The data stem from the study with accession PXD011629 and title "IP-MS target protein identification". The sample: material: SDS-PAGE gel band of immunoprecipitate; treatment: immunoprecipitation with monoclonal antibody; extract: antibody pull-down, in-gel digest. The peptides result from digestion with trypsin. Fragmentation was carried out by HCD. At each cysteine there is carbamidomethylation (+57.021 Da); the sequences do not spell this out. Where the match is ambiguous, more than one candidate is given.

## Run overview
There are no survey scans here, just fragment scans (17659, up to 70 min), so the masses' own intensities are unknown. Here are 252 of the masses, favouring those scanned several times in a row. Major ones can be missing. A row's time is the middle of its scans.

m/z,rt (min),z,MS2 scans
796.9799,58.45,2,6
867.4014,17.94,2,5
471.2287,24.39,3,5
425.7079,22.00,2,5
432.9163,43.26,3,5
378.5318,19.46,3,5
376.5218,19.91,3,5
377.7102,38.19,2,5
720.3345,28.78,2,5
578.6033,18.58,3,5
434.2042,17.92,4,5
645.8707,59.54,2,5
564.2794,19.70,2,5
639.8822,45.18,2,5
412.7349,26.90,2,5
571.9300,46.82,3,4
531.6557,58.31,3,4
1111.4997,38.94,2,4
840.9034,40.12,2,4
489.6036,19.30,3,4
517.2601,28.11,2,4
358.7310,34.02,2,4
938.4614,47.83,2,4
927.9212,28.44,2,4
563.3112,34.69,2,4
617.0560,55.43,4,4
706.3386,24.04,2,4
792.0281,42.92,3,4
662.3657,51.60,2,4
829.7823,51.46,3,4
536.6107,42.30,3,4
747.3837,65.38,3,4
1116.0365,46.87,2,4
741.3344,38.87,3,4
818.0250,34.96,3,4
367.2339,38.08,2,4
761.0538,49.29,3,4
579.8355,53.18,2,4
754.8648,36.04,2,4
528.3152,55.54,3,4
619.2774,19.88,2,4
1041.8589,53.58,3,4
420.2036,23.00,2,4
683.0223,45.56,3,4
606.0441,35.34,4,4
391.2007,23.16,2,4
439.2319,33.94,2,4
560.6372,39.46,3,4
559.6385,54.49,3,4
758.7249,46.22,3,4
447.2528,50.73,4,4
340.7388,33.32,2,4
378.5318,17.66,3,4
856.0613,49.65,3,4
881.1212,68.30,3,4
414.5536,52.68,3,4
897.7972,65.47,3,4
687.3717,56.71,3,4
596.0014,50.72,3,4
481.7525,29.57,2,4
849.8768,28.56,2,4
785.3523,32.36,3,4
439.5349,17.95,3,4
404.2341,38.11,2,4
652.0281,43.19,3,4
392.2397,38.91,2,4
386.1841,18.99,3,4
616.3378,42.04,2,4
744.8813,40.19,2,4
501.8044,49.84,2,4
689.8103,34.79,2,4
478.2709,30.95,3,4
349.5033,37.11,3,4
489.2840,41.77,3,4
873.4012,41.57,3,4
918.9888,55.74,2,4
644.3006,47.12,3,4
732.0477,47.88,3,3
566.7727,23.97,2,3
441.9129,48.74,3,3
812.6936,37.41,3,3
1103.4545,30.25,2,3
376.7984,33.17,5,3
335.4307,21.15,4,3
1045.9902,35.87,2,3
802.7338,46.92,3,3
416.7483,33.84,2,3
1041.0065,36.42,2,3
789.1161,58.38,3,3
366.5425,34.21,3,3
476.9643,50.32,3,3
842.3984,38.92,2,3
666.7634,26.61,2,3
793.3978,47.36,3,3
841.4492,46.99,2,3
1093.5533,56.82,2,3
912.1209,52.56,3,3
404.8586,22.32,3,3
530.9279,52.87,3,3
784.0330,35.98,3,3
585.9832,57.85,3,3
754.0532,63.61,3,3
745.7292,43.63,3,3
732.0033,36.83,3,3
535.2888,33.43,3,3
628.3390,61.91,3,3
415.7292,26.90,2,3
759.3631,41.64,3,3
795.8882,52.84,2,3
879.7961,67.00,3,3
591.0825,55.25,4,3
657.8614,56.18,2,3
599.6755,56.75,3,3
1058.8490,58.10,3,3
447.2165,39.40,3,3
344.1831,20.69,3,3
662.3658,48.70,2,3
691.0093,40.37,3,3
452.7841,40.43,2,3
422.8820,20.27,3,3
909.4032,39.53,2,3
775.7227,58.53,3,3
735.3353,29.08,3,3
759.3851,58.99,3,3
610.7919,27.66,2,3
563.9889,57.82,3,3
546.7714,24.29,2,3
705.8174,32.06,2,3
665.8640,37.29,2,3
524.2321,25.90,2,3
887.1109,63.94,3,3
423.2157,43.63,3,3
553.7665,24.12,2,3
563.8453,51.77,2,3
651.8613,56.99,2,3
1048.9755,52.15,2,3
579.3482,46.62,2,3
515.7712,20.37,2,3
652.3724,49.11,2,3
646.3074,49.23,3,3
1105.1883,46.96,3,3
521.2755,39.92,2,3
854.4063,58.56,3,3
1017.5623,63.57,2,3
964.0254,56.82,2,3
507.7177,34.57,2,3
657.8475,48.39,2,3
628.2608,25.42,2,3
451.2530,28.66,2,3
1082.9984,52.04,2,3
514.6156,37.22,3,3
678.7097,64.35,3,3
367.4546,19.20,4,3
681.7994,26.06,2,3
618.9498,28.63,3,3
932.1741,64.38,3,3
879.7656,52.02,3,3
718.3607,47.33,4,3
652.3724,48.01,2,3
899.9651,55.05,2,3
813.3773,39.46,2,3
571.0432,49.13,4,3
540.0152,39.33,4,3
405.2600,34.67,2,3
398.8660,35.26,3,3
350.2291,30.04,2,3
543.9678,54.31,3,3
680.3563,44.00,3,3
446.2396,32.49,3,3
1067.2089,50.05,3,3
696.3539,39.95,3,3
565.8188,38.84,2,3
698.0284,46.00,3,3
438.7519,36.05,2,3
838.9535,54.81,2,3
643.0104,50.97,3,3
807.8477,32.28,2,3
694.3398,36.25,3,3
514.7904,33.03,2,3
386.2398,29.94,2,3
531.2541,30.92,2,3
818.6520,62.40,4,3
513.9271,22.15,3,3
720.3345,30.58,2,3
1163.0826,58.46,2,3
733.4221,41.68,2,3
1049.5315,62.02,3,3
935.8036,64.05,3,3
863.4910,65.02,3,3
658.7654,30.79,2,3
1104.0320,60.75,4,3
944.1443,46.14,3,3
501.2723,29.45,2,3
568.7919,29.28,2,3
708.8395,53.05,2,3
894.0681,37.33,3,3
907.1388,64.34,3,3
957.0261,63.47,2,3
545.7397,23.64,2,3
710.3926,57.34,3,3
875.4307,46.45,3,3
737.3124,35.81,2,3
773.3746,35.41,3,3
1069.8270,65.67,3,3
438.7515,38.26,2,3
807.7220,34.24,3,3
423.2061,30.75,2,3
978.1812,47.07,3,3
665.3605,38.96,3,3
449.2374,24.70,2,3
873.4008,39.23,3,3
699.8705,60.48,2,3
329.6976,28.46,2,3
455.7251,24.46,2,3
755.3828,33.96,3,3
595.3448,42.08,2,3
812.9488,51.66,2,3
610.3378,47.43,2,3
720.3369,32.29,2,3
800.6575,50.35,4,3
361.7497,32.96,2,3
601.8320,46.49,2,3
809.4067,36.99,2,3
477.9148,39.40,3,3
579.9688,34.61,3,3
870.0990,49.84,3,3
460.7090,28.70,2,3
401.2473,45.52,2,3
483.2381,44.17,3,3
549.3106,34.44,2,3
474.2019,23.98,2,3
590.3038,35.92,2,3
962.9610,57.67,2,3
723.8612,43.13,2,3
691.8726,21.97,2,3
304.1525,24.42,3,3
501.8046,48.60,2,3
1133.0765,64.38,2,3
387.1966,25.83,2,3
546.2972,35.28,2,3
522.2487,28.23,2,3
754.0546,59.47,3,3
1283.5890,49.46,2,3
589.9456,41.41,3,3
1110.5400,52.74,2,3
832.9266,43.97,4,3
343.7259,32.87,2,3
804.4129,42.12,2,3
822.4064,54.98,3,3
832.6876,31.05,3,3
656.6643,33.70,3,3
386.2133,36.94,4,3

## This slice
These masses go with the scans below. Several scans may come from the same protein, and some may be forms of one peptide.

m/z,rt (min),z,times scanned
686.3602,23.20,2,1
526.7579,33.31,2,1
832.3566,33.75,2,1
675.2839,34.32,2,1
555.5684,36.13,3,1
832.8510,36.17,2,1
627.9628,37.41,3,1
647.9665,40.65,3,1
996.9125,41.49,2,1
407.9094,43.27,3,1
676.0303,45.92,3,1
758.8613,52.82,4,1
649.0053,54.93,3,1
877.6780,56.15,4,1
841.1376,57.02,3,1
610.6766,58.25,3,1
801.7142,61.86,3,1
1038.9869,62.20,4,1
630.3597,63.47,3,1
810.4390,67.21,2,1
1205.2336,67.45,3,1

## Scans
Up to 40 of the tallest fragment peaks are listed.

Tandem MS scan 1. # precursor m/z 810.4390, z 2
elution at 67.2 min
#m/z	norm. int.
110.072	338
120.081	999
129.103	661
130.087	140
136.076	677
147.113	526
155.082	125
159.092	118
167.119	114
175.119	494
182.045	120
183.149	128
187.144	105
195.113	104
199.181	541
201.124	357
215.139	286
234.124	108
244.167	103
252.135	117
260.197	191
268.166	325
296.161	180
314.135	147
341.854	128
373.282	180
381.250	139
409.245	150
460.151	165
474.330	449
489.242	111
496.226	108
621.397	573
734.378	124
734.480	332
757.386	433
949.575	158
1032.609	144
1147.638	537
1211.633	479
Peak labels: y1 +K (147.113), y2 +L (260.197), y3 +L (373.282), y4 +T (474.330), y5 +F (621.397), y6 +L (734.480), y8 +NT (949.575), y10 +DM[Oxidation] (1211.633), b3 +[Gln->pyro-Glu]-QAL (296.161), b4 +I (409.245), y1-H2O (129.103), y1-NH3 (130.087), y9-CH4SO (1032.609), y10-CH4SO (1147.638), a2 (155.082), a3 (268.166), a4 (381.250), TL-CO internal (187.144), TL internal (215.139), LIDM[Oxidation] internal (489.242), imm(F) (120.081)
Peptide: [Gln->pyro-Glu]-QALIDM[Oxidation]NTLFTLLK, 99%
Source protein: Iron-sulfur clusters transporter ABCB7, mitochondrial (ABCB7, O75027, Homo sapiens)

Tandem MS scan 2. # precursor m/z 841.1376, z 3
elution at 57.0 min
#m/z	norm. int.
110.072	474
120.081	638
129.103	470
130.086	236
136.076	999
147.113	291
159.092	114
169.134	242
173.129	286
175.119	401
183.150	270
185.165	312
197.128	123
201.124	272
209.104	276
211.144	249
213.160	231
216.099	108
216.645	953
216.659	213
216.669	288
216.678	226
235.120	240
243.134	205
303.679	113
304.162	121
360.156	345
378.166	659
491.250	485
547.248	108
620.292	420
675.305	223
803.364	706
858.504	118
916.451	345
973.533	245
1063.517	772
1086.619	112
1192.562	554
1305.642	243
Peak labels: y1 +K (147.113), y7 (858.504), y8 +D (973.533), y9 +L (1086.619), b2 +IP (211.144), y1-H2O (129.103), y1-NH3 (130.086), a2 (183.150), imm(H) (110.072), imm(F) (120.081)
Peptide: IPHAVFSLLSLQELDLKENNLK, 60%
Source protein: Volume-regulated anion channel subunit LRRC8C (LRRC8C, Q8TDW0, Homo sapiens), if the peptide is right

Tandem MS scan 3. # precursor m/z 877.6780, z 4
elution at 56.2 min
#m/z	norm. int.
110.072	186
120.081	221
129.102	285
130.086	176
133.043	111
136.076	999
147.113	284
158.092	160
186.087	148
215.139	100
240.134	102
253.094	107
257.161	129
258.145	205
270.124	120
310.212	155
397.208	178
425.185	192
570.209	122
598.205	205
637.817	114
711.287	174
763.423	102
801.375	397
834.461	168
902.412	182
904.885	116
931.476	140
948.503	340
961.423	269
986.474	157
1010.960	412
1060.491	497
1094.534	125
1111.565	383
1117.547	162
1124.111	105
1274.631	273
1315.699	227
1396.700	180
Peak labels: y1 +K (147.113), y6 (763.423), y7 +A (834.461), y8 +N (948.503), y9 +Y (1111.565), y10 +Y (1274.631), y10++ (637.817), b2 +NA (186.087), b5 +CDH (598.205), b6 +L (711.287), b15++ (904.885), b16++ +L (961.423), b17++ +V (1010.960), b18++ +V (1060.491), y1-H2O (129.102), y1-NH3 (130.086), y2-H2O (257.161), y2-NH3 (258.145), y8-NH3 (931.476), y9-NH3 (1094.534), a2 (158.092), a5 (570.209), DH internal (253.094), imm(H) (110.072), imm(F) (120.081), imm(C(cam)) (133.043), imm(Y) (136.076)
Peptide: NACDHLSGFNVCNRYLVVLYYNANRAFQK picked at isotope +1, 90%
Source protein: Splicing factor 3B subunit 6 (SF3B6, Q9Y3B4, Homo sapiens)

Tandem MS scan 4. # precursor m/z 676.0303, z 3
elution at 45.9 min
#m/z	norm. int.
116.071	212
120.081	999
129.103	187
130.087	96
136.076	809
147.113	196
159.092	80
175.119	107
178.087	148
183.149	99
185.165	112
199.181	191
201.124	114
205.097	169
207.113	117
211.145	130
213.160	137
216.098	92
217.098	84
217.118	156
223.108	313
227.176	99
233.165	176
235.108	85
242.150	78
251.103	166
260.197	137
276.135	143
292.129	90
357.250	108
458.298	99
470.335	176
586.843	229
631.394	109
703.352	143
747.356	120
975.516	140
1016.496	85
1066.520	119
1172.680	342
Peak labels: y1 +K (147.113), y2 +L (260.197), y4 +PL (470.335), y11 (1172.680), y11++ (586.843), b2 +YS (251.103), y1-H2O (129.103), y1-NH3 (130.087), a2 (223.108), PL-CO internal (183.149), LL-CO internal (199.181), LS internal (201.124), FG internal (205.097), SF-CO internal (207.113), PL internal (211.145), SQ internal (216.098), SF-H2O internal (217.098), LL internal (227.176), SF internal (235.108), GAL internal (242.150), FGA internal (276.135), SFG internal (292.129), imm(F) (120.081), imm(Y) (136.076)
Peptide: YSFGALSQPGPHSVQPLLK, 90%
Source protein: Transcription initiation factor TFIID subunit 1 (TAF1, P21675, Homo sapiens) (or a close relative)

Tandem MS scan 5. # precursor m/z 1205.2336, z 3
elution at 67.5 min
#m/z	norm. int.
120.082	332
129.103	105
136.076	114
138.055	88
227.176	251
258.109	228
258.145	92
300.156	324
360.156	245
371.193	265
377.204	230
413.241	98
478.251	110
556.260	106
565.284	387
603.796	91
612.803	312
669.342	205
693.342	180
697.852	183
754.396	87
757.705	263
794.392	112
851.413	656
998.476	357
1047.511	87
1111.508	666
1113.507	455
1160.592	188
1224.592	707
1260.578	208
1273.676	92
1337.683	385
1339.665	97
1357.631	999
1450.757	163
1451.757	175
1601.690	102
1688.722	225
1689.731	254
Peak labels: y3 +TEK (377.204), y4 +T (478.251), y5 +S (565.284), y6 +Q (693.342), y7 +T (794.392), y8 +G (851.413), y9 +F (998.476), y10 +D (1113.507), y11 +F (1260.578), y12 +P (1357.631), y14 +DE (1601.690), y15 +S (1688.722), b10 (1111.508), b10++ (556.260), b11 +L (1224.592), b11++ (612.803), b12 +I (1337.683), b12++ (669.342), b13 +L (1450.757), b14++ +G (754.396), y1-H2O (129.103), y2-H2O (258.145), b10-CH4SO (1047.511), b11-CH4SO (1160.592), b11-H2O++ (603.796), b12-CH4SO (1273.676), IL internal (227.176), GEA internal (258.109), LDA internal (300.156), PFD internal (360.156), LGEA internal (371.193), LDAI internal (413.241), imm(F) (120.082), b13 M+1 (1451.757), y15 M+1 (1689.731)
Peptide: VM[Oxidation]EDAHLDAILILGEAFASDEPFDFGTQSTTEK, 99%
Source protein: Atypical kinase COQ8A, mitochondrial (COQ8A, Q8NI60, Homo sapiens)

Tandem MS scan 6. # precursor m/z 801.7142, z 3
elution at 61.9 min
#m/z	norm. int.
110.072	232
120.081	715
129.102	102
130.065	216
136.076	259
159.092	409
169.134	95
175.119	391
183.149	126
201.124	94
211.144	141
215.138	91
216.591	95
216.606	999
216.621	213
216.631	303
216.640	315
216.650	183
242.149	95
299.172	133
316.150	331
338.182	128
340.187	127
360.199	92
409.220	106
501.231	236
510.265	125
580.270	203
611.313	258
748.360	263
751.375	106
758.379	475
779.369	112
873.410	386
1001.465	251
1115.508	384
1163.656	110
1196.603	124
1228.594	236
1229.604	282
Peak labels: y1 +R (175.119), y2 +Y (338.182), y3 +A (409.220), y4 +T (510.265), y5 +T (611.313), y6 +F (758.379), y7 +D (873.410), y8 +Q (1001.465), y9 +N (1115.508), y10 +L (1228.594), b3 +SDI (316.150), b5 +AN (501.231), IAN internal (299.172), imm(F) (120.081), imm(Y) (136.076), imm(W) (159.092), y10 M+1 (1229.604)
Peptide: SDIANILDWM[Oxidation]LNQDFTTAYR, 99%
Source protein: Replication factor C subunit 5 (RFC5, P40937, Homo sapiens)

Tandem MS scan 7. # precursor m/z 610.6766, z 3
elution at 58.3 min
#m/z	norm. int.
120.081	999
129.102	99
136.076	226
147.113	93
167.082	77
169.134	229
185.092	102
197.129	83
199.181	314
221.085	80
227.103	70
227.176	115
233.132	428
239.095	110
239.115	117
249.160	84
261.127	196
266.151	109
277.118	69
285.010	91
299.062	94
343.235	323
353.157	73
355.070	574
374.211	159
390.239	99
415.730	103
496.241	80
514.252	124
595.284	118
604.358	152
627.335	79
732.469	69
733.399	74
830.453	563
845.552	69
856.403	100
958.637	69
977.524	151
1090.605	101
Peak labels: y1 +K (147.113), y5 (604.358), y6 +E (733.399), y7 +P (830.453), y7++ (415.730), y8 +F (977.524), y9 +L (1090.605), b2 +LL (227.176), y1-H2O (129.102), a2 (199.181), PSVTE internal (514.252), PSVTEL internal (627.335), imm(F) (120.081)
Peptide: LLPSVTELFPEFRPGK, 90%
Source protein: Transcription initiation factor TFIID subunit 1 (TAF1, P21675, Homo sapiens) (or a close relative)

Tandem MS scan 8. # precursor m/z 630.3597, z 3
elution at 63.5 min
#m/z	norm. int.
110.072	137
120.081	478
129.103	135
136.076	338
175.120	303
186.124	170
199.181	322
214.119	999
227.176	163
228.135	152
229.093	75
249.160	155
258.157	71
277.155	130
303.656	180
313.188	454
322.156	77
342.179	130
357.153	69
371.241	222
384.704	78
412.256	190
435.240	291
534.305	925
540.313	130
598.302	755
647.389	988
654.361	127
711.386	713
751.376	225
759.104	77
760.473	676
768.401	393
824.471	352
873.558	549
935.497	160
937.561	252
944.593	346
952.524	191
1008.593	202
Peak labels: y1 +R (175.120), y2 +M[Oxidation] (322.156), y3 +L (435.240), y4 +Y (598.302), y5 +I (711.386), y6 +L (824.471), y7 +L (937.561), y8 +A (1008.593), b2 +VN (214.119), b3 +V (313.188), b4 +V (412.256), b5 +Q (540.313), b6 +N (654.361), b7 +N (768.401), b9 +LA (952.524), y2-CH4SO (258.157), y3-CH4SO (371.241), y4-CH4SO (534.305), y5-CH4SO (647.389), y6-CH4SO (760.473), y7-CH4SO (873.558), y8-CH4SO (944.593), b7-NH3 (751.376), b9-NH3 (935.497), a2 (186.124), LL-CO internal (199.181), LL internal (227.176), VQ internal (228.135), NN internal (229.093), IY-CO internal (249.160), IY internal (277.155), VQN internal (342.179), QNN internal (357.153), imm(Y) (136.076)
Peptide: VNVVQNNLALLIYLM[Oxidation]R, 99%
Source protein: Transcription initiation factor TFIID subunit 6 (TAF6, P49848, Homo sapiens)

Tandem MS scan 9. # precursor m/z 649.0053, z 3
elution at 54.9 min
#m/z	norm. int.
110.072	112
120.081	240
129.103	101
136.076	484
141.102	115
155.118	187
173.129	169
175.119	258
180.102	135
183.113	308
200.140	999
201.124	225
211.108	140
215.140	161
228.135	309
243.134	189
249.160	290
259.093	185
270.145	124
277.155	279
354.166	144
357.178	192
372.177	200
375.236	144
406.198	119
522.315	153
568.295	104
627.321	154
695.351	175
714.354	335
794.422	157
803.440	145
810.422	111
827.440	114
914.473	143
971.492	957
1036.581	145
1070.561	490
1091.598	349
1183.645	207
Peak labels: y1 +R (175.119), y3 +IS (375.236), y5 +HD (627.321), y6 +S (714.354), y7 +L (827.440), y8 +S (914.473), y9 +G (971.492), y10 +V (1070.561), y11 +L (1183.645), b2 +NL (228.135), b3 +E (357.178), b2-NH3 (211.108), a2 (200.140), SL-CO internal (173.129), SL-H2O internal (183.113), SL internal (201.124), LE-CO internal (215.140), LE internal (243.134), LY-CO internal (249.160), EE internal (259.093), LY internal (277.155), LEE-H2O internal (354.166), LEE internal (372.177), ELY internal (406.198), imm(H) (110.072), imm(Y) (136.076)
Peptide: NLEELYLVGSLSHDISR, 99%
Source protein: Volume-regulated anion channel subunit LRRC8C (LRRC8C, Q8TDW0, Homo sapiens)

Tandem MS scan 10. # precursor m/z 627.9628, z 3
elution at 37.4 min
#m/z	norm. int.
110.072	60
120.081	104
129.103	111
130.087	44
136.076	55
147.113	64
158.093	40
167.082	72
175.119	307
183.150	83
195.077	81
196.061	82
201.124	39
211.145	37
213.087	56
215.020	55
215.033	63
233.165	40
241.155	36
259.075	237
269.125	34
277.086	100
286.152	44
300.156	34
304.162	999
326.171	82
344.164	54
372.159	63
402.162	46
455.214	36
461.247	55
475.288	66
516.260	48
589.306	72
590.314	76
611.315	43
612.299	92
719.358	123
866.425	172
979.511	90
Peak labels: y1 +R (175.119), y4 +SAQ (461.247), y5 +Q (589.306), y1-NH3 (158.093), y2-NH3 (286.152), imm(F) (120.081)
Peptide: NGVQAM[Oxidation]VEFDSVQSAQR, 60%
Source protein: Heterogeneous nuclear ribonucleoprotein L (HNRNPL, P14866, Homo sapiens), if the peptide is right

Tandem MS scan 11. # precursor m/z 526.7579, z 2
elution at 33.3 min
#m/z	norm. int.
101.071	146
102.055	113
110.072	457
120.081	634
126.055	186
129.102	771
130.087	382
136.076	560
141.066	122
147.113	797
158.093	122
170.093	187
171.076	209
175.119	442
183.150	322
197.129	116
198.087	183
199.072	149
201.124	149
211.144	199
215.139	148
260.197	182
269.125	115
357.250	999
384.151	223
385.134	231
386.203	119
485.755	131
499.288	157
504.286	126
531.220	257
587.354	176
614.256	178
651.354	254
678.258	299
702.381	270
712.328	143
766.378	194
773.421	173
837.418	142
Peak labels: y1 +K (147.113), y2 +L (260.197), y3 +P (357.250), y4 +M[Oxidation] (504.286), y5 +F (651.354), y6 +D (766.378), y7 +A (837.418), y1-H2O (129.102), y1-NH3 (130.087), y5-CH4SO (587.354), y6-CH4SO (702.381), y7-CH4SO (773.421), b2-H2O (198.087), b2-NH3 (199.072), b3-H2O (269.125), b4-H2O (384.151), b4-NH3 (385.134), b5-H2O (531.220), b6-H2O (678.258), a1 (101.071), PL-CO internal (183.150), PL internal (211.144), imm(F) (120.081)
Peptide: QSADFM[Oxidation]PLK, 98%
Source protein: Atypical kinase COQ8A, mitochondrial (COQ8A, Q8NI60, Homo sapiens)

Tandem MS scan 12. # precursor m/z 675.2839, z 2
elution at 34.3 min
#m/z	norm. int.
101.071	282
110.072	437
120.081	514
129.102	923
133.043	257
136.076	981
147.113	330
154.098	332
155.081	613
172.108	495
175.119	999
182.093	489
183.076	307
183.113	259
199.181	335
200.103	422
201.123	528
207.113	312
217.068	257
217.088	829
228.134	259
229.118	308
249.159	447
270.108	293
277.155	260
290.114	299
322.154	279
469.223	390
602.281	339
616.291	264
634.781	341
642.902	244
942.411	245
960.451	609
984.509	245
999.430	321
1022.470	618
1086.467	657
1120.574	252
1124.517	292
Peak labels: y1 +R (175.119), y2 +M[Oxidation] (322.154), y3 +F (469.223), y4 +F (616.291), b2 +QA (200.103), y8-CH4SO (942.411), y9-CH4SO (999.430), y10-CH4SO (1086.467), b2-H2O (182.093), b2-NH3 (183.076), b3-NH3 (270.108), a1 (101.071), a2 (172.108), imm(F) (120.081)
Peptide: QASGGGEM[Oxidation]FFM[Oxidation]R, 90%
Source protein: Transcription initiation factor TFIID subunit 1 (TAF1, P21675, Homo sapiens)

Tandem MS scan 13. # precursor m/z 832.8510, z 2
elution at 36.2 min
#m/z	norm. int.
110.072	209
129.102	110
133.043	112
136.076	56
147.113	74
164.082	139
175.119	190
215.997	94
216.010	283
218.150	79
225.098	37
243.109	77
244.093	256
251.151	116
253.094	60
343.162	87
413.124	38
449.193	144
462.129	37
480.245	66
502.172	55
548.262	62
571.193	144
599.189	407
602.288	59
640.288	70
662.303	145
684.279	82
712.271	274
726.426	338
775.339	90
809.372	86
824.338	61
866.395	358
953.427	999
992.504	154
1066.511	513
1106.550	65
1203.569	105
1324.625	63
Peak labels: y1 +R (175.119), y3 +CN (449.193), y4 +V (548.262), y5 +N (662.303), y6 +F (809.372), y7 +G (866.395), y8 +S (953.427), y9 +L (1066.511), y10 +H (1203.569), y10++ (602.288), y13++ +ACD (775.339), b4 (462.129), b5 +H (599.189), b6 +L (712.271), a5 (571.193), a6 (684.279), prec-NH3++ (824.338), DH-CO internal (225.098), HL internal (251.151), DH internal (253.094), CDH internal (413.124), imm(H) (110.072), imm(C(cam)) (133.043)
Peptide: N[Deamidated]ACDHLSGFNVCNR, 99%
Source protein: Splicing factor 3B subunit 6 (SF3B6, Q9Y3B4, Homo sapiens)

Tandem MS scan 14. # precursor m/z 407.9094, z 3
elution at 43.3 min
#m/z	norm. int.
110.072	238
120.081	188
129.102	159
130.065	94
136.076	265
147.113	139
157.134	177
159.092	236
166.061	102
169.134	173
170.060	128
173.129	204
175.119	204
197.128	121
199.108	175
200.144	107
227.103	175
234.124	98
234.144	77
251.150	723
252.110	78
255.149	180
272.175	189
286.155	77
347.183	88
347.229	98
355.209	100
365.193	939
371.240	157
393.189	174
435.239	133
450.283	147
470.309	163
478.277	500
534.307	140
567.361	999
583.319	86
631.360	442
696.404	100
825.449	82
Peak labels: y1 +R (175.119), y3 +M[Oxidation]L (435.239), y4 +V (534.307), y5 +P (631.360), b2 +IH (251.150), b3 +N (365.193), b4 +L (478.277), y3-CH4SO (371.240), y4-CH4SO (470.309), y5-CH4SO (567.361), b3-H2O (347.183), a4 (450.283), imm(H) (110.072)
Peptide: IHNLIPVM[Oxidation]LR, 99%
Source protein: Atypical kinase COQ8A, mitochondrial (COQ8A, Q8NI60, Homo sapiens)
Probably co-isolated: WLPELVEHAK [z=3] - y1 (147.113), y3 (355.209), y5 (583.319), y6 (696.404), y7 (825.449)

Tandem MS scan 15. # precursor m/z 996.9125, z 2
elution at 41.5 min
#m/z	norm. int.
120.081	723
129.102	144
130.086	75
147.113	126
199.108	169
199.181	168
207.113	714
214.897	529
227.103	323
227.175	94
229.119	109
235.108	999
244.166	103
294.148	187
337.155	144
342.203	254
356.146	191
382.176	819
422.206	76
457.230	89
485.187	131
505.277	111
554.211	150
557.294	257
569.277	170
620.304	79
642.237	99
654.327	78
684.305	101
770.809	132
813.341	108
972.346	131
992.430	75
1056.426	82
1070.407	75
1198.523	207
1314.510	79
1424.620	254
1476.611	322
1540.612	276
Peak labels: y1 +K (147.113), y2 +M[Oxidation] (294.148), y3 +Q (422.206), y4 +F (569.277), y5 +D (684.305), y6 +E (813.341), y8 +NE (1056.426), y10 +EE (1314.510), y12 +PE (1540.612), y12++ (770.809), b2 +SF (235.108), b3 +F (382.176), y1-H2O (129.102), y1-NH3 (130.086), y4-CH4SO (505.277), y5-CH4SO (620.304), y8-CH4SO (992.430), y12-CH4SO (1476.611), a2 (207.113), PE-CO internal (199.108), PE internal (227.103), PEE internal (356.146), PEEE internal (485.187), imm(F) (120.081)
Peptide: SFFAPEEENEEDFQM[Oxidation]K, 99%
Source protein: Transcription initiation factor TFIID subunit 1 (TAF1, P21675, Homo sapiens) (or a close relative)

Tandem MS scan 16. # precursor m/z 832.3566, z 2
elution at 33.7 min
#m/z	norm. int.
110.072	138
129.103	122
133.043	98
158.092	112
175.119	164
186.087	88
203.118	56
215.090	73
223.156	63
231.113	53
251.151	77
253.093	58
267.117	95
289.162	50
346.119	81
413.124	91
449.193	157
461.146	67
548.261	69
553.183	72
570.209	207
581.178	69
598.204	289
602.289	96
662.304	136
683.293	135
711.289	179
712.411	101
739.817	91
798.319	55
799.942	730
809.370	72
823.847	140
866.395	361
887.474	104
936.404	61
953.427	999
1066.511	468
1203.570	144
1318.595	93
Relative to scan 13, the neutral mass is about 0.99 Da lighter. Recurring here: that scan's y4, y5, y6, y7, y8, y9, y10 and y10++. Moved by the same mass: scan 13's b4 to 461.146, b5 to 598.204, b6 to 711.289.
Peak labels: y1 +R (175.119), y2 +N (289.162), y3 +C (449.193), y4 +V (548.261), y5 +N (662.304), y6 +F (809.370), y7 +G (866.395), y8 +S (953.427), y9 +L (1066.511), y10 +H (1203.570), y10++ (602.289), y11 +D (1318.595), y12++ +C (739.817), b2 +NA (186.087), b3 +C (346.119), b4 +D (461.146), b5 +H (598.204), b6 +L (711.289), b7 +S (798.319), y8-NH3 (936.404), b5-NH3 (581.178), a2 (158.092), a5 (570.209), a6 (683.293), prec-NH3++ (823.847), HL-CO internal (223.156), HL internal (251.151), DH internal (253.093), CDH internal (413.124), imm(H) (110.072), imm(C(cam)) (133.043)
Peptide: NACDHLSGFNVCNR, 99%
Source protein: Splicing factor 3B subunit 6 (SF3B6, Q9Y3B4, Homo sapiens)

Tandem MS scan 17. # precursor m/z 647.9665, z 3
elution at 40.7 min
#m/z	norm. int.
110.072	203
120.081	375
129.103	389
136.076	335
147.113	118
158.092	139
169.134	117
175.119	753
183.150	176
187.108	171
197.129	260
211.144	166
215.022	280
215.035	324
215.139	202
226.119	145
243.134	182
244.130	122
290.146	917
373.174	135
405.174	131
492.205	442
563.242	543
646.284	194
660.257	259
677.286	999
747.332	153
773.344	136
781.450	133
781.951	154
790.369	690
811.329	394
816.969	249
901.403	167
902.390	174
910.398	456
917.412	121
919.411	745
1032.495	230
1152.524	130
Peak labels: y1 +R (175.119), y2 +D (290.146), y3 +D (405.174), y4 +S (492.205), y5 +A (563.242), y6 +N (677.286), y7 +L (790.369), y8 +E (919.411), y9 +L (1032.495), b2 +DK (244.130), b3 +E (373.174), b7 (811.329), b8 +V (910.398), b10 +LE (1152.524), y1-NH3 (158.092), y6-NH3 (660.257), y7-NH3 (773.344), y8-H2O (901.403), y8-NH3 (902.390), b2-H2O (226.119), b6-H2O (646.284), b7-CH4SO (747.332), LE-CO internal (215.139), LE internal (243.134), imm(F) (120.081)
Peptide: DKEFGSM[Oxidation]VLELNASDDR, 98%
Source protein: Replication factor C subunit 5 (RFC5, P40937, Homo sapiens)

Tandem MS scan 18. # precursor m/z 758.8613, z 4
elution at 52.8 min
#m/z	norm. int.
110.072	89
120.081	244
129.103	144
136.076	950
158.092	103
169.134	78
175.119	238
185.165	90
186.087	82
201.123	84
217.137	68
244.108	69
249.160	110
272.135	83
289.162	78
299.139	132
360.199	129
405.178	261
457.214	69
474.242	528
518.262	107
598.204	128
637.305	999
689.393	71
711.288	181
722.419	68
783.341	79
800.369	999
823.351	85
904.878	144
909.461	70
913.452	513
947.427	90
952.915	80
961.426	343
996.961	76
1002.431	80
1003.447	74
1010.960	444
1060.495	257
Compared with scan 16, the neutral mass is about 1368.72 Da heavier. Shared peaks include scan 16's b2, b5, b6, y1 and y2.
Peak labels: y1 +R (175.119), y2 +N (289.162), y3 +A (360.199), y4 +N (474.242), y5 +Y (637.305), y6 +Y (800.369), y7 +L (913.452), y14++ (909.461), b2 +NA (186.087), b5 +CDH (598.204), b6 +L (711.288), b14++ (823.351), b15++ +Y (904.878), b16++ +L (961.426), b17++ +V (1010.960), b18++ +V (1060.495), y2-NH3 (272.135), y4-NH3 (457.214), y6-NH3 (783.341), b16-NH3++ (952.915), a2 (158.092), LS internal (201.123), imm(H) (110.072), imm(F) (120.081), imm(Y) (136.076)
Peptide: NACDHLSGFNVCNRYLVVLYYNANR, 99%
Source protein: Splicing factor 3B subunit 6 (SF3B6, Q9Y3B4, Homo sapiens)

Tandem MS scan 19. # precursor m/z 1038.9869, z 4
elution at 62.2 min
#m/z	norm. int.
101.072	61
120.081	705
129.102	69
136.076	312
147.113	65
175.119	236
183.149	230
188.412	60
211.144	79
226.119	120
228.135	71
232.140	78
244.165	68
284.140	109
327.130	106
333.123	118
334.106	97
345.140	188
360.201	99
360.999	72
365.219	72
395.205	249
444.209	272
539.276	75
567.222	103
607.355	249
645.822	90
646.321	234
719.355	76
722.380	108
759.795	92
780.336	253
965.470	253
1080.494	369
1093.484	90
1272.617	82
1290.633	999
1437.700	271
Peak labels: y1 +R (175.119), y2 +G (232.140), y3 +Y (395.205), y5 +LV (607.355), y6 +D (722.380), y8 +NE (965.470), y9 +D (1080.494), y11 +PI (1290.633), y11++ (645.822), y12 +F (1437.700), y12++ (719.355), b3 +NAM[Oxidation] (333.123), b5 +AY (567.222), b7 +NV (780.336), b10 +QQG (1093.484), y11-H2O (1272.617), PI-CO internal (183.149), PI internal (211.144), VQ internal (228.135), PW internal (284.140), imm(Q) (101.072), imm(F) (120.081), imm(Y) (136.076)
Peptide: NAM[Oxidation]AYNVQQGFAATLDDDKPWYSIFPIDNEDLVYGR, 90%
Source protein: Transcription initiation factor TFIID subunit 1 (TAF1, P21675, Homo sapiens)

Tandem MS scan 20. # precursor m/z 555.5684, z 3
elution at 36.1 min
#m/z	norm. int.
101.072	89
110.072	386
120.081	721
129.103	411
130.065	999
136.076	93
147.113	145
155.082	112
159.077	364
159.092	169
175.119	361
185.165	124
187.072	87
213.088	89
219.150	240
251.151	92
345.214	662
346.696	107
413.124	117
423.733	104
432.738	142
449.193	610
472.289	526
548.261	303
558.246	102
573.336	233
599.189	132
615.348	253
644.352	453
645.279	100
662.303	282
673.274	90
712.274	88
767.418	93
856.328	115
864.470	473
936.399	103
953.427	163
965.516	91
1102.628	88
The same neutral mass as scan 13, in a different charge state and at about the same time. The peaks in common include scan 13's b5, b6, y1, y3, y4, y5 and y8.
Peak labels: y1 +R (175.119), y3 +CN (449.193), y4 +V (548.261), y5 +N (662.303), y8 +SGF (953.427), b2 +N[Deamidated]A (187.072), b5 +CDH (599.189), b6 +L (712.274), b8 +SG (856.328), y5-NH3 (645.279), y8-NH3 (936.399), a2 (159.077), CDH internal (413.124), imm(H) (110.072), imm(F) (120.081)
Peptide: N[Deamidated]ACDHLSGFNVCNR, 98%
Source protein: Splicing factor 3B subunit 6 (SF3B6, Q9Y3B4, Homo sapiens)

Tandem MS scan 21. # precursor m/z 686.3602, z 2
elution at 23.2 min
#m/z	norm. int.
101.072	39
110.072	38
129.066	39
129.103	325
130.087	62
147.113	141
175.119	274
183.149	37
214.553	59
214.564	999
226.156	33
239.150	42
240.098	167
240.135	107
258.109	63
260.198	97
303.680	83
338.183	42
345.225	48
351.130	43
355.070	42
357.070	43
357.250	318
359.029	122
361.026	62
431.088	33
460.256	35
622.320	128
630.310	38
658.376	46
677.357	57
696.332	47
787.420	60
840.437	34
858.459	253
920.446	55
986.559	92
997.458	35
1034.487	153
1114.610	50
Peak labels: y1 +K (147.113), y2 +L (260.198), y3 +P (357.250), y6 +ATE (658.376), y7 +E (787.420), y8 +A (858.459), y9 +K (986.559), y10 +Q (1114.610), b2 +EQ (258.109), y1-H2O (129.103), y1-NH3 (130.087), y8-H2O (840.437), b2-H2O (240.098), b6-H2O (696.332), b9-H2O (997.458), prec-H2O++ (677.357), imm(Q) (101.072)
Peptide: EQQKAEATEPLK, 99%
Source protein: Transcription initiation factor TFIID subunit 6 (TAF6, P49848, Homo sapiens)

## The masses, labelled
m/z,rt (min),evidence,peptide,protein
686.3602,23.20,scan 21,EQQKAEATEPLK,TAF6
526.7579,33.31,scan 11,QSADFM[Oxidation]PLK,COQ8A
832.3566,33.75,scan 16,NACDHLSGFNVCNR,SF3B6
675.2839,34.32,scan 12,QASGGGEM[Oxidation]FFM[Oxidation]R,TAF1
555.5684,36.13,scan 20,N[Deamidated]ACDHLSGFNVCNR,SF3B6
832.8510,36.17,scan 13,N[Deamidated]ACDHLSGFNVCNR,SF3B6
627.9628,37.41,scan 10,NGVQAM[Oxidation]VEFDSVQSAQR (uncertain),"HNRNPL, if the peptide is right"
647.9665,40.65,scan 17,DKEFGSM[Oxidation]VLELNASDDR,RFC5
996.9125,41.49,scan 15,SFFAPEEENEEDFQM[Oxidation]K,TAF1 (or a close relative)
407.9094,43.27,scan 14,IHNLIPVM[Oxidation]LR,COQ8A
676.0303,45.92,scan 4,YSFGALSQPGPHSVQPLLK,TAF1 (or a close relative)
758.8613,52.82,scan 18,NACDHLSGFNVCNRYLVVLYYNANR,SF3B6
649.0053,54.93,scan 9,NLEELYLVGSLSHDISR,LRRC8C
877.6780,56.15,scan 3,NACDHLSGFNVCNRYLVVLYYNANRAFQK picked at isotope +1,SF3B6
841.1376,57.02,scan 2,IPHAVFSLLSLQELDLKENNLK (uncertain),"LRRC8C, if the peptide is right"
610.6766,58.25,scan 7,LLPSVTELFPEFRPGK,TAF1 (or a close relative)
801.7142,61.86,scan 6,SDIANILDWM[Oxidation]LNQDFTTAYR,RFC5
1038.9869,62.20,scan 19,NAM[Oxidation]AYNVQQGFAATLDDDKPWYSIFPIDNEDLVYGR,TAF1
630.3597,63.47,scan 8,VNVVQNNLALLIYLM[Oxidation]R,TAF6
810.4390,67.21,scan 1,[Gln->pyro-Glu]-QALIDM[Oxidation]NTLFTLLK,ABCB7
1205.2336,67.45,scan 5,VM[Oxidation]EDAHLDAILILGEAFASDEPFDFGTQSTTEK,COQ8A

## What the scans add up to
- Scans 3, 13, 16, 18 and 20: 3 peptides of Splicing factor 3B subunit 6 (SF3B6, Q9Y3B4, Homo sapiens). These scans cover residues 72-100 of its 125 residues.
- Scans 4, 7, 12, 15 and 19: 5 peptides of Transcription initiation factor TFIID subunit 1 (TAF1, P21675, Homo sapiens). These scans cover residues 243-258, 465-500, 644-662, 676-687 and 928-943 of its 1893 residues. 3 of the peptides could also come from a close relative.
- Scans 5, 11 and 14: 3 peptides of Atypical kinase COQ8A, mitochondrial (COQ8A, Q8NI60, Homo sapiens). These scans cover residues 302-310 and 554-596 of its 647 residues.
- Scans 6 and 17: 2 peptides of Replication factor C subunit 5 (RFC5, P40937, Homo sapiens). These scans cover residues 80-96 and 245-264 of its 340 residues.
- Scans 8 and 21: 2 peptides of Transcription initiation factor TFIID subunit 6 (TAF6, P49848, Homo sapiens). These scans cover residues 155-166 and 269-284 of its 677 residues.